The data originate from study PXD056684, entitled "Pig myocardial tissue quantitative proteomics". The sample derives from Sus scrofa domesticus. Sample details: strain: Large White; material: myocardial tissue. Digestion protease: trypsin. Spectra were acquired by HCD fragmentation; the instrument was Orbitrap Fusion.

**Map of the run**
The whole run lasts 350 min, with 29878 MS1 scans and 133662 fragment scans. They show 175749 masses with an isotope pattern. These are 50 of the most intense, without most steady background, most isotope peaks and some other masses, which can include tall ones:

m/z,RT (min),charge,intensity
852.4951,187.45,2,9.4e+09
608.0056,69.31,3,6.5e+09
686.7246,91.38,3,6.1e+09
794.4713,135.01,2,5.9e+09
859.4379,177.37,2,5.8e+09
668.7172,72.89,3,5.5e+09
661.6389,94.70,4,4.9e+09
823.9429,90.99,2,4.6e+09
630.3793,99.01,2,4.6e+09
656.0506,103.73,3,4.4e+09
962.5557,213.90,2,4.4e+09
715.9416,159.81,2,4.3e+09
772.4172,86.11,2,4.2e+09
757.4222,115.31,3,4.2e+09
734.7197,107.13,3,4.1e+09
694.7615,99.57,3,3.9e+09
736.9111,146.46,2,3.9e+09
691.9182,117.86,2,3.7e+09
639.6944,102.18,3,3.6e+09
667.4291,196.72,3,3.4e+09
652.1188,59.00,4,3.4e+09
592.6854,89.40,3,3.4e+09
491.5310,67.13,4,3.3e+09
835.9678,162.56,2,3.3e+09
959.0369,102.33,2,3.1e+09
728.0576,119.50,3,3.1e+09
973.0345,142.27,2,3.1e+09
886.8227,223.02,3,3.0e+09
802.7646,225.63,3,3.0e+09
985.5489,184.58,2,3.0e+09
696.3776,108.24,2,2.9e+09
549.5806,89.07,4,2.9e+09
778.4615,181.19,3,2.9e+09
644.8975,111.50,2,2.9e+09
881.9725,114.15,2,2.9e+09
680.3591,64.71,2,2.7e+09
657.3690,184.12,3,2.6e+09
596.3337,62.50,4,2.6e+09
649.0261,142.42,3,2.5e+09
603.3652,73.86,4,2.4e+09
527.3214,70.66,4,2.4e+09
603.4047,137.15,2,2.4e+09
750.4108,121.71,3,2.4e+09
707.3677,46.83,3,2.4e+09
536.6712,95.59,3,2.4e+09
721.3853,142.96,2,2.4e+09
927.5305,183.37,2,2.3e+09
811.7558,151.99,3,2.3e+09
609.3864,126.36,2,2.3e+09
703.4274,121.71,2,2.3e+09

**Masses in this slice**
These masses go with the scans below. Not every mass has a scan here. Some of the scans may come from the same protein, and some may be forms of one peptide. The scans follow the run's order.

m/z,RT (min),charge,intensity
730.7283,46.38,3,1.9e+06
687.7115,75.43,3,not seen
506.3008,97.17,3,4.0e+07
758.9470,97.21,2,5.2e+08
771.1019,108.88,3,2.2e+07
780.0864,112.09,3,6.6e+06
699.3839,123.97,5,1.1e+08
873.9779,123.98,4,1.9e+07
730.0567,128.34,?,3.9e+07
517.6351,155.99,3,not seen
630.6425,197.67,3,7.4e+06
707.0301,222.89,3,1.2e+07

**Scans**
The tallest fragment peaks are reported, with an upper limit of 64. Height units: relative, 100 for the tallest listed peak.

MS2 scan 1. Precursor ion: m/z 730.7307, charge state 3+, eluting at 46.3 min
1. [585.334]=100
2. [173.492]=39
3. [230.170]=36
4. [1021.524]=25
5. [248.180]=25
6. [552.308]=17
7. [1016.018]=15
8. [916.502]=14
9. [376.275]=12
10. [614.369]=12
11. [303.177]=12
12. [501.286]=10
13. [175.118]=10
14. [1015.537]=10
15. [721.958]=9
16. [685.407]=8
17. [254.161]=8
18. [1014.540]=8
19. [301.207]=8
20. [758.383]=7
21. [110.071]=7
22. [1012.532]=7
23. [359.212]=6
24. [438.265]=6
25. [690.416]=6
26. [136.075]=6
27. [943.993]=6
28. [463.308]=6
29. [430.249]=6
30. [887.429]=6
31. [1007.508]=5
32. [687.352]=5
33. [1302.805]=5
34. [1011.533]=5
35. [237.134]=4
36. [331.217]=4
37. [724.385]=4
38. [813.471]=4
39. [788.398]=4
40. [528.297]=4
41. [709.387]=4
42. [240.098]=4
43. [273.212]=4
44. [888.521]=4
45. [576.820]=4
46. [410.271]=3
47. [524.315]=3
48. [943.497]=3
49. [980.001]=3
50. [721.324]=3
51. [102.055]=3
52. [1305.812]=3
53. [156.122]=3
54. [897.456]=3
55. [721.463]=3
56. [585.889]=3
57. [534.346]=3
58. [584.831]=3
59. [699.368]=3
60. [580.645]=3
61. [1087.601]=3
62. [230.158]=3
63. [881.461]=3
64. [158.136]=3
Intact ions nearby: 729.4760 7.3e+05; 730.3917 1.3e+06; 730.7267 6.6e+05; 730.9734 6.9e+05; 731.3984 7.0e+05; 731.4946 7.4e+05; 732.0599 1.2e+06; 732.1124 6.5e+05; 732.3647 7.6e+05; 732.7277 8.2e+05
Sequence: [TMT6plex]-AHNPTGVDPRPEQWK[TMT6plex]
Estimated confidence: firm, 99%
Protein: Aspartate aminotransferase, mitochondrial (GOT2, P00506)
Peak identities: {"Imm-E": 102.06, "Imm-H": 110.07, "intact tag": 230.17, "a1": 273.21, "b1": 301.21, "y1": 376.28, "a2": 410.27, "b2": 438.27, "a3": 524.32, "y6-NH3++": 528.30, "b3": 552.31, "y7-NH3++": 576.82, "y7++": 585.33, "y3": 690.42, "y5": 916.50, "b8": 1021.52}

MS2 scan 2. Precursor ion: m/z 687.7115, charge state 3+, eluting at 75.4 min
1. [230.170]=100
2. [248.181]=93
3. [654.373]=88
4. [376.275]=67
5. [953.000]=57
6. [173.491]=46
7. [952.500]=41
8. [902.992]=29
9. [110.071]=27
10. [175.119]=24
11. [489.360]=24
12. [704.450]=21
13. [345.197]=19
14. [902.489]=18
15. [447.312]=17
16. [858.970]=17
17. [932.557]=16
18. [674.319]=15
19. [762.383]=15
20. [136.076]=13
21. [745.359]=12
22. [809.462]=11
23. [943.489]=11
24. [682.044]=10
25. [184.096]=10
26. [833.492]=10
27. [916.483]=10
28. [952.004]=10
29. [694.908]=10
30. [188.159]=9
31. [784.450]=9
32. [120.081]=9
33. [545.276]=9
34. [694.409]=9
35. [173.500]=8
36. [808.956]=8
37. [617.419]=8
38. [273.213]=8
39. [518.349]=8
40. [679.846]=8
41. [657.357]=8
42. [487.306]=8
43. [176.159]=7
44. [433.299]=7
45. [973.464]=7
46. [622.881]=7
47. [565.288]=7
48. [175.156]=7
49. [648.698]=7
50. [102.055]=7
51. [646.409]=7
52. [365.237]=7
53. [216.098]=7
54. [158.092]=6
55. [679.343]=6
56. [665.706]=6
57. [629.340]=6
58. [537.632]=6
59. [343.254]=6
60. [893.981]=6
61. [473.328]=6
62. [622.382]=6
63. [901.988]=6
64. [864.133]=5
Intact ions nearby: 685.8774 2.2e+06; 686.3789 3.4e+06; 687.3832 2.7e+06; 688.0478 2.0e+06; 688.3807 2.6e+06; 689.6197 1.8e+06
Sequence: [TMT6plex]-DAEEAK[Succinyl]RVESQLK[TMT6plex]
Estimated confidence: good, 85%
Protein: Aspartate aminotransferase, mitochondrial (GOT2, P00506)
Peak identities: {"Imm-E": 102.06, "intact tag": 230.17, "b1": 345.20, "y1": 376.28, "y2": 489.36, "b3": 545.28, "b7++": 565.29, "y3": 617.42, "b4": 674.32, "b9++": 679.34, "b9++ isotope": 679.85, "y9++": 694.41, "y9++ isotope": 694.91, "y4": 704.45, "b5": 745.36, "y5": 833.49, "y12++": 858.97, "y6": 932.56, "b6": 973.46}

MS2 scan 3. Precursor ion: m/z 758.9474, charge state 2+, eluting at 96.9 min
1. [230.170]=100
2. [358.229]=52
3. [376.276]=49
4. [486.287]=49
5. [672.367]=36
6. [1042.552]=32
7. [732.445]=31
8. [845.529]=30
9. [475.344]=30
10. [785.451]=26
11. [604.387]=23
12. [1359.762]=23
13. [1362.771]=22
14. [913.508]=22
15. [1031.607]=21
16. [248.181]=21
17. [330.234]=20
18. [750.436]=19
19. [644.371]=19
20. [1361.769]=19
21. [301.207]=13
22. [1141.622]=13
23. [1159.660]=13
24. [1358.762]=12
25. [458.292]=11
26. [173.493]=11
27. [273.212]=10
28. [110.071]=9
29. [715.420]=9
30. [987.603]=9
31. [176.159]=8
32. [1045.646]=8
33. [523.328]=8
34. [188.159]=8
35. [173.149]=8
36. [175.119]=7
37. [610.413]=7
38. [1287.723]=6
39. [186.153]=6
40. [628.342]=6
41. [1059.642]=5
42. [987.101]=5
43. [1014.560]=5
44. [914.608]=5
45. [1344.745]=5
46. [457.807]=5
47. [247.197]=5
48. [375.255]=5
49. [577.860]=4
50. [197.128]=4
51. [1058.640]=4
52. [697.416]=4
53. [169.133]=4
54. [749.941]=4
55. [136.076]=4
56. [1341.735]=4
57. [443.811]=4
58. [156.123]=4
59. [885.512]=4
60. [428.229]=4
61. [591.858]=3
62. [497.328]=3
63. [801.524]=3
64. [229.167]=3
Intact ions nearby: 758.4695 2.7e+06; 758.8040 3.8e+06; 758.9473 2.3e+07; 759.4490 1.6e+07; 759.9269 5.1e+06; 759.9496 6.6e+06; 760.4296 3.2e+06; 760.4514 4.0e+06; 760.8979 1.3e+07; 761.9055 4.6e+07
Sequence: [TMT6plex]-QQWLQEVK[TMT6plex]
Estimated confidence: firm, 99%
Protein: Aspartate aminotransferase, mitochondrial (GOT2, P00506)
Peak identities: {"intact tag": 230.17, "a1": 330.23, "b1": 358.23, "y1": 376.28, "internal QWL": 428.23, "a2": 458.29, "y2": 475.34, "b2": 486.29, "y3": 604.39, "a3": 644.37, "b3": 672.37, "y4-NH3": 715.42, "y4": 732.45, "prec-H2O++": 749.94, "prec-NH3++": 750.44, "b4": 785.45, "y5": 845.53, "a5": 885.51, "b5": 913.51, "a6": 1014.56, "y6": 1031.61, "b6": 1042.55, "b7": 1141.62, "y7": 1159.66}

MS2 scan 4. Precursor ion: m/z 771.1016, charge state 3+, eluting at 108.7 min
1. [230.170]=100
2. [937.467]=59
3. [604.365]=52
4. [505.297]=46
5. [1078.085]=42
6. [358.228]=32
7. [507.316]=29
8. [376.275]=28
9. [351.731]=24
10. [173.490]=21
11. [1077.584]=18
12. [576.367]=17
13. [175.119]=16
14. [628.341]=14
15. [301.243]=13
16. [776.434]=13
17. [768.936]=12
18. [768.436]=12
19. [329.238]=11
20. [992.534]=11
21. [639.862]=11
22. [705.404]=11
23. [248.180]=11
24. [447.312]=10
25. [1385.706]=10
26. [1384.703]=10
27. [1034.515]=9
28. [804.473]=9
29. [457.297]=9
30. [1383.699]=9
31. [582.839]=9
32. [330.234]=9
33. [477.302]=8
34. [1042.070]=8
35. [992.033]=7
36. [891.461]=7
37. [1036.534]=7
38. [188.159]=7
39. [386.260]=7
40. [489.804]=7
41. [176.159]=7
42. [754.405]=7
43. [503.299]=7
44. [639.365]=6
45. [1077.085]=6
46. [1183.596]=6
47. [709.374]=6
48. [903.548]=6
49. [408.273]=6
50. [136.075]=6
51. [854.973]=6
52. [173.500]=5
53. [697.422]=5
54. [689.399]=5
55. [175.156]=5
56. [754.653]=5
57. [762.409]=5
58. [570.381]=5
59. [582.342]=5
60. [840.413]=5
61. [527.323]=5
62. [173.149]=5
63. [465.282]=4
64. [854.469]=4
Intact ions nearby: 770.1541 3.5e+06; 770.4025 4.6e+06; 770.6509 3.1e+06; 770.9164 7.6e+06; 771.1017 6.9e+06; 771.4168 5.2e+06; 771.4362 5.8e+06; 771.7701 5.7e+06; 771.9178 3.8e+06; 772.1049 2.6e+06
Sequence: [TMT6plex]-VGAFTVVC[Carbamidomethyl]K[TMT6plex]DAEEAK[TMT6plex]
Estimated confidence: firm, 99%
Protein: Aspartate aminotransferase, mitochondrial (GOT2, P00506)
Peak identities: {"intact tag": 230.17, "a1": 301.24, "b1": 329.24, "y1": 376.28, "b2": 386.26, "y2": 447.31, "b3": 457.30, "a4": 576.37, "b4": 604.37, "y9++": 754.41, "b10++": 768.44, "b10++ isotope": 768.94, "y5": 776.43, "b6": 804.47, "y11++": 854.47, "y11++ isotope": 854.97, "y6": 891.46, "b7": 903.55, "y14++": 992.03, "y14++ isotope": 992.53}

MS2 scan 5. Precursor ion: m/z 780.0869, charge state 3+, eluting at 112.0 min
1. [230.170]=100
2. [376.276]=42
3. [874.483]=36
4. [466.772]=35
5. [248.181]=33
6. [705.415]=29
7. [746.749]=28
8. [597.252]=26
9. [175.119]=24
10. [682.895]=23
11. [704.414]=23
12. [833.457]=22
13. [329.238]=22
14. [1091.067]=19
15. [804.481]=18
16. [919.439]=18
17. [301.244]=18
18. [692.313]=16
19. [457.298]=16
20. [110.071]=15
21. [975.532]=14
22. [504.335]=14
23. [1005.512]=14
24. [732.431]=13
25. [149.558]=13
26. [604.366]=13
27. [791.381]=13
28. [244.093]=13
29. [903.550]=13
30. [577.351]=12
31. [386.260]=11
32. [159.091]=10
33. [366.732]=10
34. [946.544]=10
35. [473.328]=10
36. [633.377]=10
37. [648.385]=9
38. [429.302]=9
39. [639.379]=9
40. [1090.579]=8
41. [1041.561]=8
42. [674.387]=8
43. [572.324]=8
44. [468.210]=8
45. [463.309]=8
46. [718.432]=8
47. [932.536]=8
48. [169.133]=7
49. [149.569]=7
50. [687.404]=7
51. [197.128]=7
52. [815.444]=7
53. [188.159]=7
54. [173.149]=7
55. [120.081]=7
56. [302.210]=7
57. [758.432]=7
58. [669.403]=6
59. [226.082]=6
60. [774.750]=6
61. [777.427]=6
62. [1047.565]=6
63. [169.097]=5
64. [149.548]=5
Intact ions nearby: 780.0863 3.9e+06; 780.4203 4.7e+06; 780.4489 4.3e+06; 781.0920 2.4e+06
Relative to scan 4, the neutral mass is about 26.96 Da heavier. The peaks in common include scan 4's b1, b2, b3, b4, b6 and b7. Moved by the same mass, divided by the ion's charge: scan 4's y14++ to 1005.51 (y15++ here).
Sequence: [TMT6plex]-VGAFTVVC[Carbamidomethyl]K[Succinyl]DAEEAK[TMT6plex]R
Estimated confidence: good, 90%
Protein: Aspartate aminotransferase, mitochondrial (GOT2, P00506)
Peak identities: {"Imm-F": 120.08, "y1": 175.12, "intact tag": 230.17, "a1": 301.24, "y3++": 302.21, "b1": 329.24, "y4++": 366.73, "b2": 386.26, "a3": 429.30, "b3": 457.30, "y6++": 466.77, "b4": 604.37, "b5-H2O": 687.40, "b5": 705.42, "b6": 804.48, "b7": 903.55, "y6": 932.54, "y15++": 1005.51, "y7": 1047.57}

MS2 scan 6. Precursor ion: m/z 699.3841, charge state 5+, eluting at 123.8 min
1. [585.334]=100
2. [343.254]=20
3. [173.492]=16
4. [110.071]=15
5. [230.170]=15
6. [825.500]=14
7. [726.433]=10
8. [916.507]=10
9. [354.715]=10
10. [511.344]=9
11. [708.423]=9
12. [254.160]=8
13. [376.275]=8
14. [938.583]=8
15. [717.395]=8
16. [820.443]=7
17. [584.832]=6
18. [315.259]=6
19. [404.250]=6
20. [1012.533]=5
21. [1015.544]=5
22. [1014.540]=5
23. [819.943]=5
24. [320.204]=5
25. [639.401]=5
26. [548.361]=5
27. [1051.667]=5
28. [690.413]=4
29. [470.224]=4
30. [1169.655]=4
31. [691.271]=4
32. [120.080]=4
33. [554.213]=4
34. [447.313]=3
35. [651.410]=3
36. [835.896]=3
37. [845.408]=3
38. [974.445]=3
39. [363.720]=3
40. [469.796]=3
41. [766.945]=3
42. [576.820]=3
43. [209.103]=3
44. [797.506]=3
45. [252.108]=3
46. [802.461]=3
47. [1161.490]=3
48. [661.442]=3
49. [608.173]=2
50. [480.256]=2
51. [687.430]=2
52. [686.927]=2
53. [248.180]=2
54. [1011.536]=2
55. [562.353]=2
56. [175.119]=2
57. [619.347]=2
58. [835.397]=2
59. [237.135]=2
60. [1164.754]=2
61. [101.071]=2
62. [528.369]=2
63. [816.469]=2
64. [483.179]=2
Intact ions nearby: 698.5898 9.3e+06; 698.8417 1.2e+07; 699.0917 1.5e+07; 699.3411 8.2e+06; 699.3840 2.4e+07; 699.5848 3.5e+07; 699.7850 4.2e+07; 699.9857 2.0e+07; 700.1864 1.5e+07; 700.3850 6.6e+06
Relative to scan 1, this peptide measures about 1302.71 Da heavier. The peaks in common include that scan's y1, y3, y5 and y7++.
Sequence: [TMT6plex]-IPAQSVILLHAC[Carbamidomethyl]AHNPTGVDPRPEQWK[TMT6plex]
Estimated confidence: firm, 99%
Protein: Aspartate aminotransferase, mitochondrial (GOT2, P00506)
Peak identities: {"Imm-Q": 101.07, "Imm-H": 110.07, "internal HA": 209.10, "intact tag": 230.17, "internal HN": 252.11, "internal PR": 254.16, "a1": 315.26, "b1": 343.25, "y1": 376.28, "internal PTGVD": 470.22, "internal PRPE": 480.26, "internal C[Carbamidomethyl]AHN": 483.18, "b3": 511.34, "y2": 562.35, "y7-NH3++": 576.82, "y7++": 585.33, "b4": 639.40, "b10++": 651.41, "b11++": 686.93, "b11++ isotope": 687.43, "y3": 690.41, "b5-H2O": 708.42, "b5": 726.43, "b12++": 766.95, "a6": 797.51, "b13++": 802.46, "y12++": 819.94, "y12++ isotope": 820.44, "b6": 825.50, "y5": 916.51, "b7": 938.58, "b8": 1051.67, "b9": 1164.75, "y7": 1169.66}
Further peaks fit a co-eluting peptide: [TMT6plex]-LEDEEEM[Oxidation]NAELTAK[TMT6plex] (3+), giving y2 447.31, y3 548.36, y4 661.44, b5 845.41, b6 974.45

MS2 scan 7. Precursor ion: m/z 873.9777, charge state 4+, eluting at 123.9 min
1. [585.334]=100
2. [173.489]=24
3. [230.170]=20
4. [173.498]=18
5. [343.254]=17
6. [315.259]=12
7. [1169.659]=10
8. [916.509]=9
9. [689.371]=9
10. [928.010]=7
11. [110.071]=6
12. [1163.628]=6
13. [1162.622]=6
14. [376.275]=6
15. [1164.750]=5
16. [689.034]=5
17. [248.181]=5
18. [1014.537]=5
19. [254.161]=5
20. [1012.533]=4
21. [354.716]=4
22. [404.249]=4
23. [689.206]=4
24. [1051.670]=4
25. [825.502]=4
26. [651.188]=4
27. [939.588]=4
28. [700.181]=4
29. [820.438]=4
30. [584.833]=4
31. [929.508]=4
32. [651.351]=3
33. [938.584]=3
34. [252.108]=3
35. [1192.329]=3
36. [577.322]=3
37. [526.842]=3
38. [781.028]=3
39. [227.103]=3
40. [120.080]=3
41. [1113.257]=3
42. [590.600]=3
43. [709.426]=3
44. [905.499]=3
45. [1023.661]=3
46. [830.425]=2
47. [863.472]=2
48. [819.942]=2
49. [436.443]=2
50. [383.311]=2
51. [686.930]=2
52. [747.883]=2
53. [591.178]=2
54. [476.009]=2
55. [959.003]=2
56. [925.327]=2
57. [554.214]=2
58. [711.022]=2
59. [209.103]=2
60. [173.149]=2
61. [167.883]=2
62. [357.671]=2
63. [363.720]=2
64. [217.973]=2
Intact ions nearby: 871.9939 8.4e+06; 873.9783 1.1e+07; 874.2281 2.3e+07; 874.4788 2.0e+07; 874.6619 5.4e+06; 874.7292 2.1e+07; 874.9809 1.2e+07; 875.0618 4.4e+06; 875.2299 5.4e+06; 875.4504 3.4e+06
The same neutral mass as scan 6, at another charge and at about the same time. Shared peaks include that scan's b8, b9, b11++, y1, y5, y7, y7++ and y12++.
Sequence: [TMT6plex]-IPAQSVILLHAC[Carbamidomethyl]AHNPTGVDPRPEQWK[TMT6plex]
Estimated confidence: good, 90%
Protein: Aspartate aminotransferase, mitochondrial (GOT2, P00506)
Peak identities: {"Imm-H": 110.07, "internal HA": 209.10, "internal PE": 227.10, "intact tag": 230.17, "internal HN": 252.11, "internal PR": 254.16, "a1": 315.26, "b1": 343.25, "y1": 376.28, "y7++": 585.33, "b11++": 686.93, "y12++": 819.94, "y12++ isotope": 820.44, "b6": 825.50, "y5": 916.51, "b15++": 928.01, "b7": 938.58, "b7 isotope": 939.59, "b8": 1051.67, "b20++": 1162.62, "b9": 1164.75, "y7": 1169.66}

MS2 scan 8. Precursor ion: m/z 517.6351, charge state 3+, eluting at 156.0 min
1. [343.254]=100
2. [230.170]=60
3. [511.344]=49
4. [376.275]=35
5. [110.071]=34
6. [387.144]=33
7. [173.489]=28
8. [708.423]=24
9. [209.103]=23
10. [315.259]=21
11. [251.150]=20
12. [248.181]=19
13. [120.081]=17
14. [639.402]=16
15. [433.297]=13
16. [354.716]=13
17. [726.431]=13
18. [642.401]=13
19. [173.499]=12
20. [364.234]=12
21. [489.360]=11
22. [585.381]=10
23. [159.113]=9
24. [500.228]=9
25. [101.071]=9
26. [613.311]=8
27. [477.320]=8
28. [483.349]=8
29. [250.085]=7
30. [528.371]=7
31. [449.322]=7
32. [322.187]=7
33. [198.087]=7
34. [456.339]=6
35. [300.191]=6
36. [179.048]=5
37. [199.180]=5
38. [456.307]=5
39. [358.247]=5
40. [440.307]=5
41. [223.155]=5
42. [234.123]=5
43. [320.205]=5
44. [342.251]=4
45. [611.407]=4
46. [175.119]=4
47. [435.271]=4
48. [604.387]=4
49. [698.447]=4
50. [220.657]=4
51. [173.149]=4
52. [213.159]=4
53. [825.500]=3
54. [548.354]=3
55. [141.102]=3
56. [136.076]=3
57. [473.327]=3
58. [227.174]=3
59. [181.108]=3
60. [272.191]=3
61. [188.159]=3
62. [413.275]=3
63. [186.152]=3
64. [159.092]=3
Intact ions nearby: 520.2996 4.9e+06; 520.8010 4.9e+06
Relative to scan 6, this peptide measures about 1942.00 Da lighter. Recurring here: that scan's b1, b3, b4, b5 and b6.
Sequence: [TMT6plex]-IPAQSVILLHAC[Carbamidomethyl]
Estimated confidence: firm, 99%
Protein: Aspartate aminotransferase, mitochondrial (GOT2, P00506)
Peak identities: {"Imm-Q": 101.07, "Imm-H": 110.07, "y1": 179.05, "internal HA-CO": 181.11, "internal IL-CO": 199.18, "internal HA": 209.10, "internal VI": 213.16, "internal LH-CO": 223.16, "internal IL": 227.17, "intact tag": 230.17, "y2": 250.09, "internal LH": 251.15, "internal SVI": 300.19, "a1": 315.26, "internal LHA": 322.19, "b1": 343.25, "internal LLH": 364.23, "y3": 387.14, "internal SVIL": 413.28, "internal LLHA": 435.27, "b2": 440.31, "internal ILLH": 477.32, "a3": 483.35, "y4": 500.23, "b3": 511.34, "a4": 611.41, "y5": 613.31, "b4": 639.40, "b10-H2O++": 642.40, "b5-H2O": 708.42, "b5": 726.43, "b6": 825.50}

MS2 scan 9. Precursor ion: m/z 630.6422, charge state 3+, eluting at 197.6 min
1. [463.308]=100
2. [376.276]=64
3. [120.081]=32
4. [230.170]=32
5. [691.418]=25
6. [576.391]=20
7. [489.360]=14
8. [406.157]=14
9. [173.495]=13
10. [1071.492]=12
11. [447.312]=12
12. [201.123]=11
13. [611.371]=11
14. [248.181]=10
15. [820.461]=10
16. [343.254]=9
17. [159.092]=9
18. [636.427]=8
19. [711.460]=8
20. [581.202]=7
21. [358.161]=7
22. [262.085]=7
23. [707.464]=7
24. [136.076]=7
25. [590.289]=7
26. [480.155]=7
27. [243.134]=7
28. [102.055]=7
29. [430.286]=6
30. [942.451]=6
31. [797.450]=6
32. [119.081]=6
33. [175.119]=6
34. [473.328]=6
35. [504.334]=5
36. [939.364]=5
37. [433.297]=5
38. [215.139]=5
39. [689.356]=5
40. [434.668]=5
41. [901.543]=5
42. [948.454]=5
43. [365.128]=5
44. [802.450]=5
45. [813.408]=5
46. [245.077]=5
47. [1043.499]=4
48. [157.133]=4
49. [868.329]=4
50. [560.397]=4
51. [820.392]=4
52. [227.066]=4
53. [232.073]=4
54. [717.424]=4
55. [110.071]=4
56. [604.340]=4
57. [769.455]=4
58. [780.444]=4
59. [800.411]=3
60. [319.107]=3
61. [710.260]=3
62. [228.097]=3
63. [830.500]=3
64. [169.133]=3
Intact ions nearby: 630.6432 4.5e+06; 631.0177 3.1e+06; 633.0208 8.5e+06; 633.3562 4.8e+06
Sequence: TC[Carbamidomethyl]GFDFTGALEDISK[TMT6plex]
Estimated confidence: firm, 99%
Protein: Aspartate aminotransferase, mitochondrial (GOT2, P00506)
Peak identities: {"Imm-E": 102.06, "Imm-F": 120.08, "internal IS": 201.12, "internal LE-CO": 215.14, "internal ED-H2O": 227.07, "intact tag": 230.17, "internal LE": 243.13, "internal ED": 245.08, "b2": 262.09, "b3": 319.11, "internal LED": 358.16, "internal C[Carbamidomethyl]GF": 365.13, "y1": 376.28, "y2": 463.31, "internal C[Carbamidomethyl]GFD": 480.16, "y3": 576.39, "b5": 581.20, "y4": 691.42, "b6-H2O": 710.26, "y5-H2O": 802.45, "y5": 820.46, "b8-H2O": 868.33, "b9-H2O": 939.36}

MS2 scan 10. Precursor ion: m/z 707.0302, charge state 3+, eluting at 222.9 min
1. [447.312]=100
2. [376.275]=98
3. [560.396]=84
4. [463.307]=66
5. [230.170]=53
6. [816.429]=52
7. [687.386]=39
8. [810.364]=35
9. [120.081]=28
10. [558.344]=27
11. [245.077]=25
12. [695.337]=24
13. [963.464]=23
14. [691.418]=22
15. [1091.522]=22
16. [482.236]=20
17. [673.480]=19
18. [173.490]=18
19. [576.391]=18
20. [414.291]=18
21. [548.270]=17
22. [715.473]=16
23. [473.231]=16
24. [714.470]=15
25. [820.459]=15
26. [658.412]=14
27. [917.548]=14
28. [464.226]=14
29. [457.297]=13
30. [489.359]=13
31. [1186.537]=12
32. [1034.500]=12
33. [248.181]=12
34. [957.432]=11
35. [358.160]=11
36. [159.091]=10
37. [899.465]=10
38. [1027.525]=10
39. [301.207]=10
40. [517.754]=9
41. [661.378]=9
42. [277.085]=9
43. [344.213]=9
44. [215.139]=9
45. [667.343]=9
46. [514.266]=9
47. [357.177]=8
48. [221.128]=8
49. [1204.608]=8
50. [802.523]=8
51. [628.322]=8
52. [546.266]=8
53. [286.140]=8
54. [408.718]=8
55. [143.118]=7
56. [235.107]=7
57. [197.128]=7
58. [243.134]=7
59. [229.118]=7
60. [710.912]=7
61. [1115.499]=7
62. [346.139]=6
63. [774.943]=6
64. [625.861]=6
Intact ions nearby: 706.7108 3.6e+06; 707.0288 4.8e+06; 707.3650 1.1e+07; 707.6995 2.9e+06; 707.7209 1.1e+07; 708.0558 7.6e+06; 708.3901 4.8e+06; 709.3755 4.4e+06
Against scan 9, this peptide measures about 229.16 Da heavier. Recurring here: scan 9's y1, y2, y3, y4 and y5. Shifted by that mass: scan 9's b3 to 548.27, b5 to 810.36.
Sequence: [TMT6plex]-TC[Carbamidomethyl]GFDFTGALEDISK[TMT6plex]
Estimated confidence: firm, 99%
Protein: Aspartate aminotransferase, mitochondrial (GOT2, P00506)
Peak identities: {"Imm-F": 120.08, "intact tag": 230.17, "internal LED": 358.16, "y1": 376.28, "y2": 463.31, "b3": 548.27, "y3": 576.39, "a4": 667.34, "y4": 691.42, "b4": 695.34, "b5": 810.36, "y5": 820.46, "b6": 957.43, "b8": 1115.50, "b9": 1186.54}
Further peaks fit a co-eluting peptide: [TMT6plex]-NLTEEM[Oxidation]AGLDEIIAK[TMT6plex] (3+), giving y2 447.31, b2 457.30, b3 558.34, y3 560.40, y4 673.48, b4 687.39, y5 802.52, b5 816.43, y6 917.55, b6 963.46, b7 1034.50, b8 1091.52, b9 1204.61

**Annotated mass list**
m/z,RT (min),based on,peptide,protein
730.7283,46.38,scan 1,[TMT6plex]-AHNPTGVDPRPEQWK[TMT6plex],GOT2
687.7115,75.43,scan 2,[TMT6plex]-DAEEAK[Succinyl]RVESQLK[TMT6plex],GOT2
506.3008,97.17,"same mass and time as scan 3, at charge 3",[TMT6plex]-QQWLQEVK[TMT6plex],GOT2
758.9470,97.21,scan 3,[TMT6plex]-QQWLQEVK[TMT6plex],GOT2
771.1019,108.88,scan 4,[TMT6plex]-VGAFTVVC[Carbamidomethyl]K[TMT6plex]DAEEAK[TMT6plex],GOT2
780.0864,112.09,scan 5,[TMT6plex]-VGAFTVVC[Carbamidomethyl]K[Succinyl]DAEEAK[TMT6plex]R,GOT2
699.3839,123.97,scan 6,[TMT6plex]-IPAQSVILLHAC[Carbamidomethyl]AHNPTGVDPRPEQWK[TMT6plex],GOT2
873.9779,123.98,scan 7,[TMT6plex]-IPAQSVILLHAC[Carbamidomethyl]AHNPTGVDPRPEQWK[TMT6plex],GOT2
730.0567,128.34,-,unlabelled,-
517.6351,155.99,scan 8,[TMT6plex]-IPAQSVILLHAC[Carbamidomethyl],GOT2
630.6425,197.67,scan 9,TC[Carbamidomethyl]GFDFTGALEDISK[TMT6plex],GOT2
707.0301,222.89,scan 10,[TMT6plex]-TC[Carbamidomethyl]GFDFTGALEDISK[TMT6plex],GOT2

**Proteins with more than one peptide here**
- Scans 1, 2, 3, 4, 5, 6, 7, 8, 9 and 10: 8 peptides of Aspartate aminotransferase, mitochondrial (GOT2, P00506). These scans cover residues 186-227, 288-309 and 338-345 of its 430 residues.